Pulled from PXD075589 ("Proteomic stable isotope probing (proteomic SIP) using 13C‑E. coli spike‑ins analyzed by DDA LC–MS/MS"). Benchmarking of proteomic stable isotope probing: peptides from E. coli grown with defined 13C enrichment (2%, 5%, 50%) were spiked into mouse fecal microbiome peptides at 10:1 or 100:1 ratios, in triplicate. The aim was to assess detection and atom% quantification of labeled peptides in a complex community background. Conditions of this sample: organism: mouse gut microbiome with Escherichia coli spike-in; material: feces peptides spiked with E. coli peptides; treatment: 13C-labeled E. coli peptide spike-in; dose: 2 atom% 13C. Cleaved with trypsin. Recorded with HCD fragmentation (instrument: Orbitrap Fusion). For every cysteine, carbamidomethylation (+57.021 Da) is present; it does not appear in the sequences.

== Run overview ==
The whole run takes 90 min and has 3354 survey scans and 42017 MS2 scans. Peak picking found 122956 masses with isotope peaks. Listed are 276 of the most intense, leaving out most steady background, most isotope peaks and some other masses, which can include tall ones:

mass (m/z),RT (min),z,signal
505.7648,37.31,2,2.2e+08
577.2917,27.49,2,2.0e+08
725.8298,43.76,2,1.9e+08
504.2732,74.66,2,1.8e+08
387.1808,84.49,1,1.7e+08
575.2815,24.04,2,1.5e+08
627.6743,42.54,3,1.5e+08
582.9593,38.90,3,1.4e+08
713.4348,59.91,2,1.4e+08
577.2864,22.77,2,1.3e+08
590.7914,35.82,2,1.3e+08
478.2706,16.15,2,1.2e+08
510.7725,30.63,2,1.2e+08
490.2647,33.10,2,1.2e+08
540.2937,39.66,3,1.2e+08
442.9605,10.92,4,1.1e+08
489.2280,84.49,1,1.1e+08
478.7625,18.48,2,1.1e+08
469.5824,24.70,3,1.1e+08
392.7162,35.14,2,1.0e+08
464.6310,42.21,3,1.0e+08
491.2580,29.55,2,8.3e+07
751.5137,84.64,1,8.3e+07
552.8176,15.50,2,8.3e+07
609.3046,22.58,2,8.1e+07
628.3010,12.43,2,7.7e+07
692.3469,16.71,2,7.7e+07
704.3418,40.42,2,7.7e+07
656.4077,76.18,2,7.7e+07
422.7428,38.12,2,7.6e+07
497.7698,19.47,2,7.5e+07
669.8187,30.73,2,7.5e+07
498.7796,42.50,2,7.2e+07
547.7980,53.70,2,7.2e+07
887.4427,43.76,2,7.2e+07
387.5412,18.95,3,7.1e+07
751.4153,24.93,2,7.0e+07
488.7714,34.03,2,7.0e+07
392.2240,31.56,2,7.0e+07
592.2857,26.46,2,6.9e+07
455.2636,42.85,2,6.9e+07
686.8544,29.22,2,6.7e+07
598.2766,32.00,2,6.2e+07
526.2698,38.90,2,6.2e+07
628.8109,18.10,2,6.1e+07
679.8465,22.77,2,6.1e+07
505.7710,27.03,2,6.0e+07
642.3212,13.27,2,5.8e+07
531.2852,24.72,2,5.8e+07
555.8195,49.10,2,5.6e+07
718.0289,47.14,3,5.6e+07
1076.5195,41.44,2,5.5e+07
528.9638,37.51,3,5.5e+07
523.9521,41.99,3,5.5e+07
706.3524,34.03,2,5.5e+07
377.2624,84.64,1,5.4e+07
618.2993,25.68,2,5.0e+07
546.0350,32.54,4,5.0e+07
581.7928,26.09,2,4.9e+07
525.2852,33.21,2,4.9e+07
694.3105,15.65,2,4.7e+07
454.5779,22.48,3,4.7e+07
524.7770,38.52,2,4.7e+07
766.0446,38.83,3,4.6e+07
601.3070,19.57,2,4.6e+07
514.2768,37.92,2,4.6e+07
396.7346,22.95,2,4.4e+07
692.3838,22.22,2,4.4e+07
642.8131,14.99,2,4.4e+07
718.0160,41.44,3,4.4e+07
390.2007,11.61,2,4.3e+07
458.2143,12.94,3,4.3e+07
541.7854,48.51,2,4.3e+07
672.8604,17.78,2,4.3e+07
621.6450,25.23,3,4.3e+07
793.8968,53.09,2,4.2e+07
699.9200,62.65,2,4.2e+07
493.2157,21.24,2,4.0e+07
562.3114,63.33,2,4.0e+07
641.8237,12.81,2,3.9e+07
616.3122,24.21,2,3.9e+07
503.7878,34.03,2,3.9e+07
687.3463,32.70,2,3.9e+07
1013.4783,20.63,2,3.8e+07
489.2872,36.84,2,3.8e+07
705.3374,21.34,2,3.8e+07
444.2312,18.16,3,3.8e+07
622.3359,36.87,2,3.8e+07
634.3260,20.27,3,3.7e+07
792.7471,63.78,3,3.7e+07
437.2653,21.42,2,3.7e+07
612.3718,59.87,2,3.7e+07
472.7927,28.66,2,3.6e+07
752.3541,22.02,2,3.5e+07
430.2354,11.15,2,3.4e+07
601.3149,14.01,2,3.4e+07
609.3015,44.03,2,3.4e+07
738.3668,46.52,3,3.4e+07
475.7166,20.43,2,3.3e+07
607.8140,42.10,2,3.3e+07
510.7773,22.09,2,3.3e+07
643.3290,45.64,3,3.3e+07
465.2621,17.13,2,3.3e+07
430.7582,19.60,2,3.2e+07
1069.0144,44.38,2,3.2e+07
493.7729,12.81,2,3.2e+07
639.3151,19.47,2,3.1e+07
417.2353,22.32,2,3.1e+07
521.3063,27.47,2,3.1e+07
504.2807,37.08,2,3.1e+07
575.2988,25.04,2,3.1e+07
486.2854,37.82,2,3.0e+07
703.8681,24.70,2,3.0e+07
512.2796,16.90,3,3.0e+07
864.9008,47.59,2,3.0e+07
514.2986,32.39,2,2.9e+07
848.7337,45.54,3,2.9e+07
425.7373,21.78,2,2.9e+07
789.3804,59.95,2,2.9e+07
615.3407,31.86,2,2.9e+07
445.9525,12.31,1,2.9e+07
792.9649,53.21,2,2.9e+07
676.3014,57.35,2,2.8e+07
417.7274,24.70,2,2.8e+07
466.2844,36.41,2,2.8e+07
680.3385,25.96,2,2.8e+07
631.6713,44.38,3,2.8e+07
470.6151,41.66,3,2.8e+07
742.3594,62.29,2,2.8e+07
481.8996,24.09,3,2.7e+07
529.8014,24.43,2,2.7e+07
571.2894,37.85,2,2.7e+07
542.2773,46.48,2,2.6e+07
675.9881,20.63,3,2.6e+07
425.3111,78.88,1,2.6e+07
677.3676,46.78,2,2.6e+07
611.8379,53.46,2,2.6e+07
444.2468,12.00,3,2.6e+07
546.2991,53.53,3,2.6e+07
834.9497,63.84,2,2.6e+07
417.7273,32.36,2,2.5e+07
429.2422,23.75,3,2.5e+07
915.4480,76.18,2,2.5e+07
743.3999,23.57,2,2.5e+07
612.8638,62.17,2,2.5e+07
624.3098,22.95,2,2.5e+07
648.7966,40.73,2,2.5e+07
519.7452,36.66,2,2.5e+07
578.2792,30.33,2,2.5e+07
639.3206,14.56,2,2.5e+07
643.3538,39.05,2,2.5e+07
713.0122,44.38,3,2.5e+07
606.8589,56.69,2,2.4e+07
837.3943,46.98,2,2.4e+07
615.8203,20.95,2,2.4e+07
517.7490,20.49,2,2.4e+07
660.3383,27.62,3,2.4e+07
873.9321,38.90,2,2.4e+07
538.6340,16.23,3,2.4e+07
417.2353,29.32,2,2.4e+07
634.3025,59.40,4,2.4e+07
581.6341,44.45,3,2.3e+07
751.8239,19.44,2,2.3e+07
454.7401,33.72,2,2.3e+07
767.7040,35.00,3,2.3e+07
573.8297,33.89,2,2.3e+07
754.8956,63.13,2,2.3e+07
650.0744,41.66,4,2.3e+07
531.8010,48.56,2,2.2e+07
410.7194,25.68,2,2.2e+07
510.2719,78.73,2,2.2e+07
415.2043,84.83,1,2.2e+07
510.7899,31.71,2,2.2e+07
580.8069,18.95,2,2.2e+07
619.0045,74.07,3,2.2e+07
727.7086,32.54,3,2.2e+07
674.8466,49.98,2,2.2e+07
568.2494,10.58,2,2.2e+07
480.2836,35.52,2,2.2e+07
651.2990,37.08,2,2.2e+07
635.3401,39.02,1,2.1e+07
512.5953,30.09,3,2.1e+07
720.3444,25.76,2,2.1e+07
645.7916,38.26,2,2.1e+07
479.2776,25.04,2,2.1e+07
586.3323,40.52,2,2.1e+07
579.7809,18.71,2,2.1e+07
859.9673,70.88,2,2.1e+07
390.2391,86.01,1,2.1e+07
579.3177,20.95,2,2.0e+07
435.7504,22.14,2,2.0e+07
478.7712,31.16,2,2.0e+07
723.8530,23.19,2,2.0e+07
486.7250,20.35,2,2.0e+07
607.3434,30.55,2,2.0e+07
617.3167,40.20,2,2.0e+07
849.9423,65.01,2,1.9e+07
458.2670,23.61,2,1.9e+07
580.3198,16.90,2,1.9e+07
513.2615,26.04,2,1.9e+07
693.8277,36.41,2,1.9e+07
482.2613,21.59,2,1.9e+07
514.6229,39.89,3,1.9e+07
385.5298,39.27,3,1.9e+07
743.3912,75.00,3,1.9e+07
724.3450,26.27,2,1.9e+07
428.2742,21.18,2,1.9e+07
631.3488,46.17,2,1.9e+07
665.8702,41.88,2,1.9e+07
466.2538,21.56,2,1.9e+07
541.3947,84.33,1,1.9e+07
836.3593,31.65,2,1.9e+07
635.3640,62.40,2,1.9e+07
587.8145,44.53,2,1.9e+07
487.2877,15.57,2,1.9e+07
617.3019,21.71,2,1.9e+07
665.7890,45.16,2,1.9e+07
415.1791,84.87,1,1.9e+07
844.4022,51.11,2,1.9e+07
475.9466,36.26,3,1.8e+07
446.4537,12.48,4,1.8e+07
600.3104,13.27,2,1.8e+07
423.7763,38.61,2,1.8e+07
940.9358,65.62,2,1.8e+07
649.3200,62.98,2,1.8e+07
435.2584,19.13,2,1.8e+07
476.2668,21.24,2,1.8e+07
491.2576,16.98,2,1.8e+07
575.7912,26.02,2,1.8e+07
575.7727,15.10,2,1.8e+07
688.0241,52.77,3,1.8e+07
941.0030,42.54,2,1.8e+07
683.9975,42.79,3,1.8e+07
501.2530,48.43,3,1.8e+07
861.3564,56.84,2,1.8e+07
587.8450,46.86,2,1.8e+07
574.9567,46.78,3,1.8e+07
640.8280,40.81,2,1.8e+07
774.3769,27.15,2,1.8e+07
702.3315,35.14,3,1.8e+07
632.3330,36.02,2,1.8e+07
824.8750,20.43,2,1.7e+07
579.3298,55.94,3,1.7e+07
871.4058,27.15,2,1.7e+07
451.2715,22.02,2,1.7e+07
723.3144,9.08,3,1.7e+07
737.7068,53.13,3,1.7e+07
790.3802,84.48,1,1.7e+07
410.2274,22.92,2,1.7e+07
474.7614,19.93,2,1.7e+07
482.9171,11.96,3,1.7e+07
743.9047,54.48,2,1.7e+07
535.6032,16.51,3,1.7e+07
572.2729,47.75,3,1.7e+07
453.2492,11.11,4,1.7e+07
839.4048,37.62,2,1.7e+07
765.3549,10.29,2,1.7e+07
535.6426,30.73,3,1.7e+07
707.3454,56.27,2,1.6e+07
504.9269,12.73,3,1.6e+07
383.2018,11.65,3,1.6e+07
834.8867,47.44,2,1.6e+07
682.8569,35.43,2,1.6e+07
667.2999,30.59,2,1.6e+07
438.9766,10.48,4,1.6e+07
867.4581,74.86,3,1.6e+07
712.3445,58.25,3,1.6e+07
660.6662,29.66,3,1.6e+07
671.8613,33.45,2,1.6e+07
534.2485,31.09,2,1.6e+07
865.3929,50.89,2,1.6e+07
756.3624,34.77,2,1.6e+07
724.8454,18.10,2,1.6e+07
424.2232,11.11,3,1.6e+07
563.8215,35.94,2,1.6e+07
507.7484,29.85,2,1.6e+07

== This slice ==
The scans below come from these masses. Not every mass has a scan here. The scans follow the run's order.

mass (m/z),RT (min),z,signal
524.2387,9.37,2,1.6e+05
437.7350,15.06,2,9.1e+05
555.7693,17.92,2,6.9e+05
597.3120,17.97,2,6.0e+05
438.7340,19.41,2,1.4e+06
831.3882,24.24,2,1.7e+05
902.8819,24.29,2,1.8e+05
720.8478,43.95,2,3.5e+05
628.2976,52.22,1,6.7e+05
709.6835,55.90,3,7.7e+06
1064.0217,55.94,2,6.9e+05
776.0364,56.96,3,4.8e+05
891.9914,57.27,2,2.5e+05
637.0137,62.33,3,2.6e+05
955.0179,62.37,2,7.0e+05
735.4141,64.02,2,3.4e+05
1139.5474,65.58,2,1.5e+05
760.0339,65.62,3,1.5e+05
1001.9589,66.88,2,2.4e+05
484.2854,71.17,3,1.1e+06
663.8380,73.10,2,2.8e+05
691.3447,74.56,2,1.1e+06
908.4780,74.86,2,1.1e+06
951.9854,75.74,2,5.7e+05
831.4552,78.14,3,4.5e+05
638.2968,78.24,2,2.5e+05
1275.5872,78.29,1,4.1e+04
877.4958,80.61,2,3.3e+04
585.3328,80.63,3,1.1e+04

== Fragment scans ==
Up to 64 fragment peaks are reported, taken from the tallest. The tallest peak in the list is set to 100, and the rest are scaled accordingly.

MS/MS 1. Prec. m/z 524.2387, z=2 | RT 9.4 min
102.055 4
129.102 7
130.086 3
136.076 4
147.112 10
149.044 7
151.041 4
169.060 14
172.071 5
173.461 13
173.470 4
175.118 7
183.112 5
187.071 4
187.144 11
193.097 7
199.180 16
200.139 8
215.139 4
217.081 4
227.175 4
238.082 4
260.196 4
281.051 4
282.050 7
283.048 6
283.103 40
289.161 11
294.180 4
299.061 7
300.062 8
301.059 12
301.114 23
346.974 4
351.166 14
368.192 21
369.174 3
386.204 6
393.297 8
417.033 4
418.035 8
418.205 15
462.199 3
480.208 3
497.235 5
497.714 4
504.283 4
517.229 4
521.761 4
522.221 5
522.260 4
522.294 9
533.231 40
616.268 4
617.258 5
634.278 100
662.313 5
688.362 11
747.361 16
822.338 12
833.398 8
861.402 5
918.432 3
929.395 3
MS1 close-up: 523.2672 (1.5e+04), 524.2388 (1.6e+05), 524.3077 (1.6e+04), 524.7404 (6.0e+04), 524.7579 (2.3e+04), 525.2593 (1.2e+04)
First choice: EGNRDEAEK (confidence 95%)
Interpreted peaks: 102.055: a1, 129.102: y1-H2O, 130.086: y1-NH3, 147.112: y1, 169.060: b2-H2O, 187.071: b2, 283.103: b3-H2O, 301.114: b3, 747.361: y6, 861.402: y7, 918.432: y8

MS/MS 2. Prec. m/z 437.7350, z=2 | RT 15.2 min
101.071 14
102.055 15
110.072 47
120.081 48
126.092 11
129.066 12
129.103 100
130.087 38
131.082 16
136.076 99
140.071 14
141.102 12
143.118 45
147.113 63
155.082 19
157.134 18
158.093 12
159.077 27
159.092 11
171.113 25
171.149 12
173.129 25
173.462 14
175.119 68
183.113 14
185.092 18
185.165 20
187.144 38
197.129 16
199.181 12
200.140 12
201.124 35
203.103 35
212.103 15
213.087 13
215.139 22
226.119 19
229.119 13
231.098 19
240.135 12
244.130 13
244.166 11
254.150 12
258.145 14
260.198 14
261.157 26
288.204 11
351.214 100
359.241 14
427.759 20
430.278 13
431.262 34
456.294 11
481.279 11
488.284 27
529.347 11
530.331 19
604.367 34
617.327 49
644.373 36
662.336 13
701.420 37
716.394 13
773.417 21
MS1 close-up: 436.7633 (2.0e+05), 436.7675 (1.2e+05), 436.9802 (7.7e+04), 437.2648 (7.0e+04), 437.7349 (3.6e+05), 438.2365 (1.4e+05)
First choice: TEDVAALR (confidence 99%)
Interpreted peaks: 102.055: immonium E, 158.093: y1-NH3, 175.119: y1, 203.103: a2, 213.087: b2-H2O, 231.098: b2, 288.204: y2, 359.241: y3, 430.278: y4, 529.347: y5, 644.373: y6, 773.417: y7

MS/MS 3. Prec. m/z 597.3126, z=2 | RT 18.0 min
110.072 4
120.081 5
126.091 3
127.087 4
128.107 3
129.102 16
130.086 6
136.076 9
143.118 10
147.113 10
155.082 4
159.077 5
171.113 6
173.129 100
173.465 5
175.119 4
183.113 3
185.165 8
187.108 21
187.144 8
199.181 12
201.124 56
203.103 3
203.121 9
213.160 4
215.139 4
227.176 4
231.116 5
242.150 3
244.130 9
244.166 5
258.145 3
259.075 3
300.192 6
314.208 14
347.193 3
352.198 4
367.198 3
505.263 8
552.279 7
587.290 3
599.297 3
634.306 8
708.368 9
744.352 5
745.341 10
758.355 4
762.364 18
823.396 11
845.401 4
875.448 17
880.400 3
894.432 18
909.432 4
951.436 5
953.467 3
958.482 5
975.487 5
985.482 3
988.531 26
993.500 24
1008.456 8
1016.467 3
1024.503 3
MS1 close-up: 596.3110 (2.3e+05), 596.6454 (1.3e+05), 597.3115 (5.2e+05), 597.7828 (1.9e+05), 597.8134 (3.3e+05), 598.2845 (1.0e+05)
First choice: TVVADGVGQGYK (confidence 95%)
Interpreted peaks: 129.102: y1-H2O, 130.086: y1-NH3, 136.076: immonium Y, 143.118: int(VA-CO), 147.113: y1, 171.113: int(VA), 173.129: a2, 183.113: b2-H2O, 201.124: b2, 300.192: b3, 367.198: y3, 552.279: y5, 708.368: y7, 823.396: y8, 894.432: y9, 975.487: y10-H2O, 993.500: y10

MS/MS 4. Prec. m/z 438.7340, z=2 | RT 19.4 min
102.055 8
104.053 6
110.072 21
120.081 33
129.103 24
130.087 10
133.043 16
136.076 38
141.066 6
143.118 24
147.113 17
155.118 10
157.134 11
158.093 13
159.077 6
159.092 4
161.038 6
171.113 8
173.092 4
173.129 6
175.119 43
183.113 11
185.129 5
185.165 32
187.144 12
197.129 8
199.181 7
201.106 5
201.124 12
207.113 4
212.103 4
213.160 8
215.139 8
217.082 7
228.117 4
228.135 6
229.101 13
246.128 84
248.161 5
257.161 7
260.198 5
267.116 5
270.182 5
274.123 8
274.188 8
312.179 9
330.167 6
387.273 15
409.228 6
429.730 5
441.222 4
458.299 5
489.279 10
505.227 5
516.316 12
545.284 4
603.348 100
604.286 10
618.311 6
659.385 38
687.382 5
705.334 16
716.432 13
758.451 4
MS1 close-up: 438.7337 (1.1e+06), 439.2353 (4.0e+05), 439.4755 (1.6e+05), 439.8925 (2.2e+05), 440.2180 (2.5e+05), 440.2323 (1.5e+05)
First choice: CLSEIVR (confidence 98%)
Interpreted peaks: 102.055: immonium E, 133.043: a1, 158.093: y1-NH3, 175.119: y1, 246.128: a2, 257.161: y2-NH3, 274.123: b2, 274.188: y2, 330.167: int(LSE), 387.273: y3, 429.730: p-H2O²⁺, 516.316: y4, 603.348: y5, 716.432: y6

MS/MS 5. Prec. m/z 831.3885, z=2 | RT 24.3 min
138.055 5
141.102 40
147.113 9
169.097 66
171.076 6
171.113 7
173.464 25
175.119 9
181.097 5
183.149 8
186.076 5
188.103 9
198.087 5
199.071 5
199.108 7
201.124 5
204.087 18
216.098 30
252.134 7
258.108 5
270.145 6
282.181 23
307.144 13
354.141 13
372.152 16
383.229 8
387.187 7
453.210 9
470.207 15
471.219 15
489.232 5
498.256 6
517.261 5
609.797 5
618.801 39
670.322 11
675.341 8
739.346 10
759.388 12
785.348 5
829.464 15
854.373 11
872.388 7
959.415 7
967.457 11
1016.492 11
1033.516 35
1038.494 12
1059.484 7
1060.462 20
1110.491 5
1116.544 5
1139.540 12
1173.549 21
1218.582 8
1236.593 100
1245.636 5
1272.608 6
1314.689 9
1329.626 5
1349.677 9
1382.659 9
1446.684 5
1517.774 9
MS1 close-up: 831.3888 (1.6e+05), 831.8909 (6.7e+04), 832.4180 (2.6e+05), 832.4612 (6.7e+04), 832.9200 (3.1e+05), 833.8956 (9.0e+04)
First choice: none found

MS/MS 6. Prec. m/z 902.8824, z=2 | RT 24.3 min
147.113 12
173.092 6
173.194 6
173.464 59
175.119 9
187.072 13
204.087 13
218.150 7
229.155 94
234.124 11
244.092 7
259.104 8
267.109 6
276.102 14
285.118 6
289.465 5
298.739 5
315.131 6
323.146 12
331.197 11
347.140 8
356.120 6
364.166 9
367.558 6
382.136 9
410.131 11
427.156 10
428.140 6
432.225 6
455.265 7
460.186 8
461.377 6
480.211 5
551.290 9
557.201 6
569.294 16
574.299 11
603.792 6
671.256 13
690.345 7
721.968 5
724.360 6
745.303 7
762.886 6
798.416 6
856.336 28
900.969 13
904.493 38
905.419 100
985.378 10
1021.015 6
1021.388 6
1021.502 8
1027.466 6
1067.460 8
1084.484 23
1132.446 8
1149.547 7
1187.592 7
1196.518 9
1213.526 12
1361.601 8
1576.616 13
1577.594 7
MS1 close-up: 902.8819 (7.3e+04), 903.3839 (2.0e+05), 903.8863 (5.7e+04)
First choice: ADGSNFEGQCSTHGQPL (confidence 90%)
Interpreted peaks: 187.072: b2, 229.155: y2, 244.092: b3, 259.104: int(GSN), 315.131: int(EGQ), 323.146: int(HGQ), 427.156: b5-H2O, 428.140: b5-NH3, 551.290: y5, 1027.466: y9, 1067.460: y10-NH3, 1084.484: y10, 1213.526: y11, 1576.616: b15

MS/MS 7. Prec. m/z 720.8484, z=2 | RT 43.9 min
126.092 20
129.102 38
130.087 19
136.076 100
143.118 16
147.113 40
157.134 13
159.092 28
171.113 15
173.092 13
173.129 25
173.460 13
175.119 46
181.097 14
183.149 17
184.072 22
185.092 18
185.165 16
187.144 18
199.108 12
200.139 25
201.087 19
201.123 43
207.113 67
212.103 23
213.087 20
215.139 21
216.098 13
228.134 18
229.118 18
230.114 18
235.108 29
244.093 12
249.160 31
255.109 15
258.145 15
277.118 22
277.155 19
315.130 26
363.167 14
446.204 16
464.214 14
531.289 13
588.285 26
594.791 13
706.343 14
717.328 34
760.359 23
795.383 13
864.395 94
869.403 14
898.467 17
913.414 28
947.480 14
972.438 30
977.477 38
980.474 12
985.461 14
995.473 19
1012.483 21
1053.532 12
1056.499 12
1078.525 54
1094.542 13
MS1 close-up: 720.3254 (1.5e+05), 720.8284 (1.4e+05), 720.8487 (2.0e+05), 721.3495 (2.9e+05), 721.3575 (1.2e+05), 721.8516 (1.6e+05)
First choice: SFQTLFENQNGR (confidence 99%)
Interpreted peaks: 175.119: y1, 207.113: a2, 235.108: b2, 363.167: b3, 446.204: b4-H2O, 464.214: b4, 588.285: y5, 594.791: y10-H2O²⁺, 717.328: y6, 864.395: y7, 977.477: y8, 1078.525: y9

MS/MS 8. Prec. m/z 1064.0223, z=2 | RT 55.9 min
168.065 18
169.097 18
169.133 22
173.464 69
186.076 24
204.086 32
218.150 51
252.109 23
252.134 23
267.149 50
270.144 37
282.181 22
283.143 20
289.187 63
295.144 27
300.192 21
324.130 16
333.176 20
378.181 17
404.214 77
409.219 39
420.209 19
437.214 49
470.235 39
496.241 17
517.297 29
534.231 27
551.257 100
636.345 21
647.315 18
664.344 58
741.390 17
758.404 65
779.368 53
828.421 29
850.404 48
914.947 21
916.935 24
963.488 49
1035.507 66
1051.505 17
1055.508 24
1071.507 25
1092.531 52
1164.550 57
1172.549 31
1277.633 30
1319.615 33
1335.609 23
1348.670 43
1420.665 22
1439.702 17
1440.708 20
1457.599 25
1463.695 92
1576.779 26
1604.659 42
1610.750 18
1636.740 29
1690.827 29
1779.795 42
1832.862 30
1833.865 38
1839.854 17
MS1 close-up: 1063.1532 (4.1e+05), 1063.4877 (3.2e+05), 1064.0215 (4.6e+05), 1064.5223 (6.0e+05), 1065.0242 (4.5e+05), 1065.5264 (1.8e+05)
First choice: LGEHNIDALEGGEQFIDAAK (confidence 99%)
Interpreted peaks: 218.150: y2, 252.109: int(HN), 289.187: y3, 324.130: int(GEH), 404.214: y4, 409.219: a4, 437.214: b4, 517.297: y5, 534.231: b5-NH3, 551.257: b5, 636.345: a6, 647.315: b6-NH3, 664.344: b6, 779.368: b7, 850.404: b8, 963.488: b9, 1035.507: y10, 1055.508: p-NH3²⁺, 1092.531: b10, 1164.550: y11, 1277.633: y12, 1335.609: b13, 1348.670: y13, 1576.779: y15, 1610.750: b15, 1690.827: y16

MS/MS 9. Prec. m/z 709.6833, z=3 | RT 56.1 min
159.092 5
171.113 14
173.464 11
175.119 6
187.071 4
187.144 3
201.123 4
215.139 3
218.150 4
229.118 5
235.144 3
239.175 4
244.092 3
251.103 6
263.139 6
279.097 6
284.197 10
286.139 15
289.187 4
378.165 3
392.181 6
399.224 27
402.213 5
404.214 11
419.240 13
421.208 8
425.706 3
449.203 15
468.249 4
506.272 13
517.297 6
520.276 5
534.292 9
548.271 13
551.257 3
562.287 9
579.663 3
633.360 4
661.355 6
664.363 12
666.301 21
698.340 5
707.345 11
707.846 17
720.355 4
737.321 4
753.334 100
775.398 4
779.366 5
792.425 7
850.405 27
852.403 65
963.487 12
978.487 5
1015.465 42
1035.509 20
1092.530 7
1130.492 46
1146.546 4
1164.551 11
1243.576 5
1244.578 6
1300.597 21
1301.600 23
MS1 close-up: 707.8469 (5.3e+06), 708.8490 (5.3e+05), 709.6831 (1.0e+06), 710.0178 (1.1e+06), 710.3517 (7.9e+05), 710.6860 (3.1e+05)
Same neutral mass as scan 8, in a different charge state and at about the same time. The peaks in common include that scan's b9, b10, y2, y3, y4, y5, y10 and y11.
First choice: LGEHNIDALEGGEQFIDAAK (confidence 99%)
Interpreted peaks: 171.113: b2, 201.123: y2-NH3, 218.150: y2, 244.092: int(EGG), 289.187: y3, 404.214: y4, 425.706: b8²⁺, 517.297: y5, 551.257: b5, 664.363: y6, 775.398: y7-NH3, 779.366: b7, 792.425: y7, 850.405: b8, 963.487: b9, 978.487: y9, 1035.509: y10, 1092.530: b10, 1146.546: y11-H2O, 1164.551: y11

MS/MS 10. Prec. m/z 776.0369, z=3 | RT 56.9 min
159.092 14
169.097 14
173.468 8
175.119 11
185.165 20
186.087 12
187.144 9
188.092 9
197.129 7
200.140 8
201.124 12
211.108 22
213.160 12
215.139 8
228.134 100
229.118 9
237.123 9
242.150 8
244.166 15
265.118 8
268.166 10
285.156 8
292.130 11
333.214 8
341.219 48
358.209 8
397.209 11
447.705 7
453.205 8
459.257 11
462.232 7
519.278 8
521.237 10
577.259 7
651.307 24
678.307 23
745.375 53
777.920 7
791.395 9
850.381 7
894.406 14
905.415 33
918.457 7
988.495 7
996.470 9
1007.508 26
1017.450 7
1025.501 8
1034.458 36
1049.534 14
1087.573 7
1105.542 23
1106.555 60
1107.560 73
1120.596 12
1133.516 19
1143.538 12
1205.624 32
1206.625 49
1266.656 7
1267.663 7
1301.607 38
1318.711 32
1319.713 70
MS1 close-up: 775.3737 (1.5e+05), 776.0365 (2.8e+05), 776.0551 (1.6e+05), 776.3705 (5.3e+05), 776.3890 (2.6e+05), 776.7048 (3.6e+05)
First choice: YTMSSQLTLPAVECPEGESVK (confidence 90%)
Interpreted peaks: 237.123: a2, 265.118: b2, 268.166: int(PAV), 333.214: y3, 397.209: int(PAVE), 453.205: y8²⁺, 519.278: y5, 651.307: y12²⁺, 745.375: y7, 894.406: b8-H2O, 1025.501: b9, 1034.458: y9, 1133.516: y10, 1301.607: y12

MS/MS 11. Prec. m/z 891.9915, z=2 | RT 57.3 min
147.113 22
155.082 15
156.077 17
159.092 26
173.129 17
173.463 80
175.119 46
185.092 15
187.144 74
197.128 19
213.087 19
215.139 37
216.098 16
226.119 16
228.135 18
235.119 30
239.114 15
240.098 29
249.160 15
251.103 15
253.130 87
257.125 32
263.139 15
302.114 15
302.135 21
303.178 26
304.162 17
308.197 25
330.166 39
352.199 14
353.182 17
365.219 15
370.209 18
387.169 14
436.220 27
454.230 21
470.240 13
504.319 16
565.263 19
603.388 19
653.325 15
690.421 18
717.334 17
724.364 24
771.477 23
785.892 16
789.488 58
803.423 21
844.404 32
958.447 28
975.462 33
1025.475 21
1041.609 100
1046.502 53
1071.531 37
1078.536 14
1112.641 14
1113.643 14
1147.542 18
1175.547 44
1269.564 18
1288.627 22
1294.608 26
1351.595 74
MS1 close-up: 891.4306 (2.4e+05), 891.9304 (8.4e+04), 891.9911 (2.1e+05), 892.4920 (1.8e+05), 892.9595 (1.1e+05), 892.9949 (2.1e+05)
First choice: QQLTEAAPPLPVVSVPH (confidence 90%)
Interpreted peaks: 156.077: y1, 235.119: y2-H2O, 239.114: b2-H2O, 240.098: b2-NH3, 253.130: y2, 257.125: b2, 302.135: int(TEA), 308.197: int(PPL), 352.199: y3, 353.182: b3-NH3, 370.209: b3, 454.230: b4-NH3, 504.319: int(PPLPV), 603.388: int(PPLPVV), 653.325: b6-H2O, 724.364: b7-H2O, 1041.609: y10, 1112.641: y11, 1113.643: y11 iso1

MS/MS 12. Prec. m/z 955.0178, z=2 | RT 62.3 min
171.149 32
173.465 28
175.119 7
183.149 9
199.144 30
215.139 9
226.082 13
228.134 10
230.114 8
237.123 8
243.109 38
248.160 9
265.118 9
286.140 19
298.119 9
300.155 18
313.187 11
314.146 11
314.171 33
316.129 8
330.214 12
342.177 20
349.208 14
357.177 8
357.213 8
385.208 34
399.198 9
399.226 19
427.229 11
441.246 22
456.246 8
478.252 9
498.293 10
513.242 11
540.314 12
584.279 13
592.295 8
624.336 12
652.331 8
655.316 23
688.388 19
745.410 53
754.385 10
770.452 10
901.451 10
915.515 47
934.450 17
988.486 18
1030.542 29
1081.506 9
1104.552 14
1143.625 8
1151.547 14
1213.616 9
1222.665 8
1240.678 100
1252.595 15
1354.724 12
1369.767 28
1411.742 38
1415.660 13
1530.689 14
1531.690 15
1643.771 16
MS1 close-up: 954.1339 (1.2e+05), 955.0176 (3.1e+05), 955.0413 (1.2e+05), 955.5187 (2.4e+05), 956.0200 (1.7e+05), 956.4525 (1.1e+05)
First choice: VVDALGNPIDGLGPIETTK (confidence 99%)
Interpreted peaks: 171.149: a2, 199.144: b2, 228.134: int(GLG), 248.160: y2, 286.140: int(VDA), 300.155: int(DAL), 314.171: b3, 349.208: y3, 357.177: int(DALG), 357.213: a4, 385.208: b4, 399.226: int(VDAL), 478.252: y4, 498.293: b5, 652.331: b7-NH3, 688.388: y6, 745.410: y7, 915.515: y9, 1030.542: y10, 1143.625: y11, 1222.665: y12-H2O, 1240.678: y12, 1354.724: y13, 1411.742: y14

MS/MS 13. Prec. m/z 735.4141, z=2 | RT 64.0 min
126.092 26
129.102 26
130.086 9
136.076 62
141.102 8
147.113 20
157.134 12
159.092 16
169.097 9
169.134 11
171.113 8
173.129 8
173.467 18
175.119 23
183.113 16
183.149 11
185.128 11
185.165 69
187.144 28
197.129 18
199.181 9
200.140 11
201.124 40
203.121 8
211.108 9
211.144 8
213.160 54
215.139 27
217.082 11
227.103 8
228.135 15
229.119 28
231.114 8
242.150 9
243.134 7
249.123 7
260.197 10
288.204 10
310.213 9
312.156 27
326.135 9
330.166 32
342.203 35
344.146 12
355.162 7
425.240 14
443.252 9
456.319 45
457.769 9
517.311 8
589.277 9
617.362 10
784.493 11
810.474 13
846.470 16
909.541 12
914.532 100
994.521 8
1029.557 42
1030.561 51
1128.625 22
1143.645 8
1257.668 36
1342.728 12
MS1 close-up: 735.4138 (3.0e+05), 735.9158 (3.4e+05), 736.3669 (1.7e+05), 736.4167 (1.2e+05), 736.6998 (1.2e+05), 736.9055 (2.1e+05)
First choice: IVEVDPTVLSELR (confidence 99%)
Interpreted peaks: 175.119: y1, 185.165: a2, 213.160: b2, 288.204: y2, 312.156: int(VDP), 326.135: int(EVD-H2O), 330.166: int(LSE), 342.203: b3, 344.146: int(EVD), 443.252: int(LSEL), 457.769: y8²⁺, 617.362: y5, 914.532: y8, 1029.557: y9, 1030.561: y9 iso1, 1128.625: y10, 1257.668: y11

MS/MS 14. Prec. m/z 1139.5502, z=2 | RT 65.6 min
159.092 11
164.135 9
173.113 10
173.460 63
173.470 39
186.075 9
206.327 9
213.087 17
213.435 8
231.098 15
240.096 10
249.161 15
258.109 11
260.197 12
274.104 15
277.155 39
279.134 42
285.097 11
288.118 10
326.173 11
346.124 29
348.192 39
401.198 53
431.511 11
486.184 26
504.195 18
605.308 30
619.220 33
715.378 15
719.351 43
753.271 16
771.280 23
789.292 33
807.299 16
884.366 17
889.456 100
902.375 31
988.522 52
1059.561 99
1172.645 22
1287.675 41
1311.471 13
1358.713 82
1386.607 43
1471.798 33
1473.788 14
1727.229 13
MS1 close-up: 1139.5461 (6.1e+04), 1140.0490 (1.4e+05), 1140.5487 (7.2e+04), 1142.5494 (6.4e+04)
First choice: SGETEDSTIADIAVGLNCGQIK (confidence 99%)
Interpreted peaks: 213.087: int(ET-H2O), 231.098: int(ET), 260.197: y2, 274.104: b3, 288.118: int(GET), 346.124: int(TED), 486.184: b5-H2O, 504.195: b5, 605.308: y5, 619.220: b6, 719.351: y6, 789.292: b8-H2O, 807.299: b8, 889.456: y8, 902.375: b9-H2O, 988.522: y9, 1059.561: y10, 1172.645: y11, 1287.675: y12, 1358.713: y13, 1471.798: y14

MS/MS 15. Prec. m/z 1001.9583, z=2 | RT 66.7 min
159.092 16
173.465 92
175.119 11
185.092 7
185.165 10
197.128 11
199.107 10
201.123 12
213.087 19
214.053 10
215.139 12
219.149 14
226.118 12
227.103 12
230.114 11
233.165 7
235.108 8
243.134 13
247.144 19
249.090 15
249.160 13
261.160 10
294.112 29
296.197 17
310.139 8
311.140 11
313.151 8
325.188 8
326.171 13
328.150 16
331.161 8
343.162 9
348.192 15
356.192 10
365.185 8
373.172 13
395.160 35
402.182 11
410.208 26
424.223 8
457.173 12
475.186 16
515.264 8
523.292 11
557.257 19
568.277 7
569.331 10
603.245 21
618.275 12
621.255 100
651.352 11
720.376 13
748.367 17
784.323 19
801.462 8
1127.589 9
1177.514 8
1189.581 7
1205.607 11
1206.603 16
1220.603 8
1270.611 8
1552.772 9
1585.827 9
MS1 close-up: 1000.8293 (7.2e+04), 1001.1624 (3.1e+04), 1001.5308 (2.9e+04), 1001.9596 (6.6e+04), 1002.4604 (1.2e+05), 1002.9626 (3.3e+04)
First choice: VFYLAGNPDIEYPETM[+15.9949]Q (confidence 99%)
Interpreted peaks: 219.149: a2, 230.114: y2-CH4SO, 247.144: b2, 294.112: y2, 310.139: int(PET-H2O), 326.171: int(PDI), 328.150: int(PET), 331.161: y3-CH4SO, 348.192: int(YLA), 356.192: int(LAGN), 395.160: y3, 410.208: b3, 424.223: int(FYL), 475.186: int(PETM[+15.9949]), 523.292: b4, 557.257: y5-CH4SO, 603.245: y5-H2O, 618.275: int(PDIEY), 621.255: y5, 651.352: b6, 748.367: b7-NH3, 784.323: y6

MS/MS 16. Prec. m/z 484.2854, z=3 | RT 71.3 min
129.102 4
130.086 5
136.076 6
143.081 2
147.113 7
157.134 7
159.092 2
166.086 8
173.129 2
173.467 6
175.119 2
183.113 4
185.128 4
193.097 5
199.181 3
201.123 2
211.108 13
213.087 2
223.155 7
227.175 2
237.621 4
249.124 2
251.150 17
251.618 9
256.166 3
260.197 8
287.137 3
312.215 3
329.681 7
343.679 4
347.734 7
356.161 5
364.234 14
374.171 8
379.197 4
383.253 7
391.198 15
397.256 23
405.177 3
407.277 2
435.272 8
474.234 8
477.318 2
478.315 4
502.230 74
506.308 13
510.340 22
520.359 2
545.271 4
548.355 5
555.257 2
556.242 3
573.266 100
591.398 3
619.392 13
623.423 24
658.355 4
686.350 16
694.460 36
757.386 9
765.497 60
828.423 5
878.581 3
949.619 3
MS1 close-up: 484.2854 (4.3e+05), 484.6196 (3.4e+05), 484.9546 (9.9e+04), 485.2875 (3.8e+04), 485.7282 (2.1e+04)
First choice: not identified

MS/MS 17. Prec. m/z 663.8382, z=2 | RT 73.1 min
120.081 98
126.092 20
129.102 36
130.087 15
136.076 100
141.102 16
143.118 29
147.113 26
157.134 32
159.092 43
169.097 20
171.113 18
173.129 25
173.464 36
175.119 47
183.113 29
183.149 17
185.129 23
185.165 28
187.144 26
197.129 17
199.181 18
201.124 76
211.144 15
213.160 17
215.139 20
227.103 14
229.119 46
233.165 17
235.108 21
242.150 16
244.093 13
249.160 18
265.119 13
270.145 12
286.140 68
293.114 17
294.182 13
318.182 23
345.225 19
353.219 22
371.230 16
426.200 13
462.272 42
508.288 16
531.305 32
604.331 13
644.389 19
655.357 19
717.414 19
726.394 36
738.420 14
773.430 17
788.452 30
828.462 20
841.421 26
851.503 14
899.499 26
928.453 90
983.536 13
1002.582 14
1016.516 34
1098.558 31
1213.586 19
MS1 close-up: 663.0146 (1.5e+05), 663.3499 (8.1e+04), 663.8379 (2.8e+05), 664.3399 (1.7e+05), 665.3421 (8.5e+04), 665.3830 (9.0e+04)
First choice: LDGLSDAFSVFR (confidence 99%)
Interpreted peaks: 120.081: immonium F, 175.119: y1, 201.124: a2, 229.119: b2, 286.140: b3, 508.288: y4, 655.357: y5, 726.394: y6, 841.421: y7, 928.453: y8, 1098.558: y10, 1213.586: y11

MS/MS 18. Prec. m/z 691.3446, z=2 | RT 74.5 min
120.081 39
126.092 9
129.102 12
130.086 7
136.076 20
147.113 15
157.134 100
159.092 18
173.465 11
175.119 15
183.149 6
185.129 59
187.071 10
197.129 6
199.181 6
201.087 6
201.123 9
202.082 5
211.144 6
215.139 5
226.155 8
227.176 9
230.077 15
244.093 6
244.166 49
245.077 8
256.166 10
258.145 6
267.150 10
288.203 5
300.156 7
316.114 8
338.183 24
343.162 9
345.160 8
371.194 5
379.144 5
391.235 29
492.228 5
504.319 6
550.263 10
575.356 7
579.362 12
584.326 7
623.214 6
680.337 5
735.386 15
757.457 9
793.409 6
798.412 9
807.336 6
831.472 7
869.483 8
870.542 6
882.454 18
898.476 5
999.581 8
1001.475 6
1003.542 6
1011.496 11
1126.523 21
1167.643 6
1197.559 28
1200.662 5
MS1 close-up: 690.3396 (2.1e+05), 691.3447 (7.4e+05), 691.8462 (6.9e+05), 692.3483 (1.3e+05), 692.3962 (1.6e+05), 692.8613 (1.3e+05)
First choice: ALADEFCALFPK (confidence 99%)
Interpreted peaks: 120.081: immonium F, 129.102: y1-H2O, 130.086: y1-NH3, 147.113: y1, 157.134: a2, 185.129: b2, 187.071: int(AD), 226.155: y2-H2O, 244.166: y2, 245.077: int(DE), 256.166: b3, 300.156: int(LAD), 316.114: int(ADE), 345.160: int(CAL), 371.194: b4, 379.144: int(FCA), 391.235: y3, 492.228: int(FCAL), 504.319: y4, 575.356: y5, 735.386: y6, 807.336: b7, 882.454: y7, 1011.496: y8, 1126.523: y9, 1197.559: y10

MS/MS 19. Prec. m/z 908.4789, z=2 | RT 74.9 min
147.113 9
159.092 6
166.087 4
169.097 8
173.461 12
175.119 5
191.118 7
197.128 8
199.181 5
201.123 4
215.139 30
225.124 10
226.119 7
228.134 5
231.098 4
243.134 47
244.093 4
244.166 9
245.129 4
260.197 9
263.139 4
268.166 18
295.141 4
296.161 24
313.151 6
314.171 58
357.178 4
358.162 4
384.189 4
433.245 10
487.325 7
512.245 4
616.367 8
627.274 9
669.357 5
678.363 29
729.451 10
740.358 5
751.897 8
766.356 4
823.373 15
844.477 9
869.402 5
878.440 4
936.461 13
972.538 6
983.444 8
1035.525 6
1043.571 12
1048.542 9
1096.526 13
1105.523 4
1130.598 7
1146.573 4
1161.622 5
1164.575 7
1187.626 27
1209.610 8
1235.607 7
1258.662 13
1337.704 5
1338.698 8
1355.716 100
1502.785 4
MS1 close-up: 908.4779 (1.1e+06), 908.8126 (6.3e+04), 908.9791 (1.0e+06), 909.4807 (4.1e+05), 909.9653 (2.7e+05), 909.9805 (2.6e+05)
First choice: ELAFPAGSAQDIENLIK (confidence 99%)
Interpreted peaks: 147.113: y1, 169.097: int(PA), 215.139: a2, 225.124: b2-H2O, 226.119: int(PAG), 228.134: int(NL), 243.134: b2, 244.093: int(QD), 245.129: int(FP), 260.197: y2, 296.161: b3-H2O, 313.151: int(PAGS), 314.171: b3, 357.178: int(QDI), 358.162: int(DIE), 384.189: int(PAGSA), 487.325: y4, 512.245: int(PAGSAQ), 616.367: y5, 669.357: y13-H2O²⁺, 678.363: y13²⁺, 729.451: y6, 751.897: y14²⁺, 844.477: y7, 972.538: y8, 1043.571: y9, 1130.598: y10, 1187.626: y11, 1258.662: y12, 1337.704: y13-H2O, 1338.698: y13-NH3, 1355.716: y13, 1502.785: y14

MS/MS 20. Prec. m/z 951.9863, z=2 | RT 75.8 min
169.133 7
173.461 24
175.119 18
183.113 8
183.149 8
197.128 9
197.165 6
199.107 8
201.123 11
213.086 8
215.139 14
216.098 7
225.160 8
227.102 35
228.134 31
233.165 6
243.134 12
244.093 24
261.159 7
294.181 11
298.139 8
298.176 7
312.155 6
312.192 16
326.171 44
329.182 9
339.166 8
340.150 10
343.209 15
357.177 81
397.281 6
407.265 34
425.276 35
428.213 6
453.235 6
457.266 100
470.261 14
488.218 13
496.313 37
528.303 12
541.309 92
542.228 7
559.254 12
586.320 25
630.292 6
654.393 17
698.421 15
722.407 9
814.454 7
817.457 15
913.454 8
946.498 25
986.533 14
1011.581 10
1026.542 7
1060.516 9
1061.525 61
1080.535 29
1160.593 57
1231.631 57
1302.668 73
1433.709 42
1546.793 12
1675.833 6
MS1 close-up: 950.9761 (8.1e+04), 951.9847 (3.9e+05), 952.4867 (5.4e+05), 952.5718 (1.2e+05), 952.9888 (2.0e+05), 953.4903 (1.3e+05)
First choice: INELMAAVDEYIPTPAR (confidence 99%)
Interpreted peaks: 175.119: y1, 199.107: int(PT), 215.139: int(EL-CO), 216.098: int(NE-CO), 228.134: b2, 243.134: int(EL), 244.093: int(NE), 294.181: int(IPT-H2O), 312.192: int(IPT), 329.182: a3, 339.166: b3-H2O, 340.150: b3-NH3, 343.209: y3, 357.177: b3, 453.235: b4-NH3, 470.261: b4, 488.218: int(NELM), 541.309: y5, 654.393: y6, 817.457: y7, 946.498: y8, 1061.525: y9, 1160.593: y10, 1231.631: y11, 1302.668: y12, 1433.709: y13, 1546.793: y14, 1675.833: y15

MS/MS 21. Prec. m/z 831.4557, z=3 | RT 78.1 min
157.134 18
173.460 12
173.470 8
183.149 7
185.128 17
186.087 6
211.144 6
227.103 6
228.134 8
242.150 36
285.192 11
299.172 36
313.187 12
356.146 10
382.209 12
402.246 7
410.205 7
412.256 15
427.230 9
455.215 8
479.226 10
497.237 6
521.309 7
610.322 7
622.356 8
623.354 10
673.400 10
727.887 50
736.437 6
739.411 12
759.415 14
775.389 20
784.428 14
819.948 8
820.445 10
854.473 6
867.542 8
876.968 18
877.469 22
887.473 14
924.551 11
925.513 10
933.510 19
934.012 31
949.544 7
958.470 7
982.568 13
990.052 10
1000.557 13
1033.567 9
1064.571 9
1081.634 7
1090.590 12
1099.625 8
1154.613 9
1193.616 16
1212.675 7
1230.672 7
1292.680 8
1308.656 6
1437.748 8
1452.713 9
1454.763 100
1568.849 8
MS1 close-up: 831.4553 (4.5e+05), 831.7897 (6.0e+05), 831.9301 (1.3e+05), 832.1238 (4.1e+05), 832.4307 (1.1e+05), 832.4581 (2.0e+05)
First choice: LAGANSLLNALPEEVIQHTFNLK (confidence 99%)
Interpreted peaks: 157.134: a2, 183.149: int(LP-CO), 185.128: b2, 186.087: int(AN), 211.144: int(LP), 227.103: int(PE), 228.134: int(LN), 242.150: b3, 285.192: a4, 299.172: int(LNA), 313.187: b4, 356.146: int(PEE), 410.205: b5-NH3, 412.256: int(LLNA), 427.230: b5, 455.215: int(PEEV), 497.237: b6-NH3, 521.309: y4, 610.322: b7-NH3, 622.356: y5, 727.887: y12²⁺, 759.415: y6, 784.428: y13²⁺, 819.948: y14²⁺, 820.445: y14²⁺ iso1, 854.473: b9, 876.968: y15²⁺, 877.469: y15²⁺ iso1, 887.473: y7, 925.513: b10, 933.510: y16²⁺, 934.012: y16²⁺ iso1, 990.052: y17²⁺, 1000.557: y8, 1033.567: y18²⁺, 1090.590: y19²⁺, 1099.625: y9, 1154.613: y21²⁺, 1437.748: y12-NH3, 1454.763: y12

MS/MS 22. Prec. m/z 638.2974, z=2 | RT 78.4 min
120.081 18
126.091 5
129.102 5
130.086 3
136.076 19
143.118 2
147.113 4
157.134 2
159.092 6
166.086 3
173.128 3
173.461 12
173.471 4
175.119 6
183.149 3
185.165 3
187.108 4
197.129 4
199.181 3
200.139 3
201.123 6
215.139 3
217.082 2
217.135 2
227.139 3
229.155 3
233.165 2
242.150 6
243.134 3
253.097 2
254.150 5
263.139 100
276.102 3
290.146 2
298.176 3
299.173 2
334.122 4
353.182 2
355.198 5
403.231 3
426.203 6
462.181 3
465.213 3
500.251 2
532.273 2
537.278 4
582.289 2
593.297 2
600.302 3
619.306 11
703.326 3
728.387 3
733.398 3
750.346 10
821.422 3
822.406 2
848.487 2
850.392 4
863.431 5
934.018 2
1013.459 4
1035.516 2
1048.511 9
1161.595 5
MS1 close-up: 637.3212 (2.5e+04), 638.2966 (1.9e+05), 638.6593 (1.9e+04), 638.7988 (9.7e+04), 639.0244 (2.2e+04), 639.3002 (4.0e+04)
First choice: WM[+15.9949]QLGAFYPF (confidence 98%)
Interpreted peaks: 120.081: immonium F, 136.076: immonium Y, 159.092: immonium W, 166.086: y1, 242.150: int(QL), 263.139: y2, 276.102: int(M[+15.9949]Q), 299.173: int(QLG), 334.122: b2, 426.203: y3, 462.181: b3, 703.326: b6, 850.392: b7, 1013.459: b8

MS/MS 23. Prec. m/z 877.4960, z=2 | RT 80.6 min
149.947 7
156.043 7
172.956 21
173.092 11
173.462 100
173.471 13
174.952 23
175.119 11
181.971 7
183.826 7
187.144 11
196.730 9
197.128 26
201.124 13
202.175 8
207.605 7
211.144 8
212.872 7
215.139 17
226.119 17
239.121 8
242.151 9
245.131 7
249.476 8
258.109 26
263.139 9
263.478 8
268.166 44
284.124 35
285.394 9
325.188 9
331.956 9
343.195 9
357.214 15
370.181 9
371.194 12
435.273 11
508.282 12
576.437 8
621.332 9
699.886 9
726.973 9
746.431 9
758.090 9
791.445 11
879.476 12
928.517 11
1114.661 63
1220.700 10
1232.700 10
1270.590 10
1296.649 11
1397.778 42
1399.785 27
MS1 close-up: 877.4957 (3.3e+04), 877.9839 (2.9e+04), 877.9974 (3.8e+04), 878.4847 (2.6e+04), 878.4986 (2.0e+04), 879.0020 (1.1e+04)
First choice: ITAAPADPILGLADLFR (confidence 90%)
Interpreted peaks: 175.119: y1, 187.144: a2, 197.128: b2-H2O, 215.139: b2, 242.151: int(GLA), 268.166: b3-H2O, 284.124: int(PAD), 357.214: b4, 435.273: y3, 621.332: y5, 791.445: y7, 1114.661: y10, 1397.778: y13

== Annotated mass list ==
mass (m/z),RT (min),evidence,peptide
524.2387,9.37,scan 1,EGNRDEAEK
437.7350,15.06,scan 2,TEDVAALR
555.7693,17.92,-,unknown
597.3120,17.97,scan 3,TVVADGVGQGYK
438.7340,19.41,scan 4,CLSEIVR
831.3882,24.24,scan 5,unknown
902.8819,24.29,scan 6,ADGSNFEGQCSTHGQPL
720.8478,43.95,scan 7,SFQTLFENQNGR
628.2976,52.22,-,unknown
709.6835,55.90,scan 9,LGEHNIDALEGGEQFIDAAK
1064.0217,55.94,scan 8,LGEHNIDALEGGEQFIDAAK
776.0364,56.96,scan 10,YTMSSQLTLPAVECPEGESVK
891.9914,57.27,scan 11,QQLTEAAPPLPVVSVPH
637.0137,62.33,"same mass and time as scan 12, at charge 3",VVDALGNPIDGLGPIETTK
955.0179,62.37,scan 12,VVDALGNPIDGLGPIETTK
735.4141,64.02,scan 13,IVEVDPTVLSELR
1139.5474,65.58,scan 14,SGETEDSTIADIAVGLNCGQIK
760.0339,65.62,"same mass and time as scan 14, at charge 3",SGETEDSTIADIAVGLNCGQIK
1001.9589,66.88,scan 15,VFYLAGNPDIEYPETM[+15.9949]Q
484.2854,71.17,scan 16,unknown
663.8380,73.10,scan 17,LDGLSDAFSVFR
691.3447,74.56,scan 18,ALADEFCALFPK
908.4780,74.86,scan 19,ELAFPAGSAQDIENLIK
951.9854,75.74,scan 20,INELMAAVDEYIPTPAR
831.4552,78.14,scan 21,LAGANSLLNALPEEVIQHTFNLK
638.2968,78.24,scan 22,WM[+15.9949]QLGAFYPF
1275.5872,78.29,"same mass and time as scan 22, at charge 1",WM[+15.9949]QLGAFYPF
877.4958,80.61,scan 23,ITAAPADPILGLADLFR
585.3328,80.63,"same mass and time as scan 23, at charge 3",ITAAPADPILGLADLFR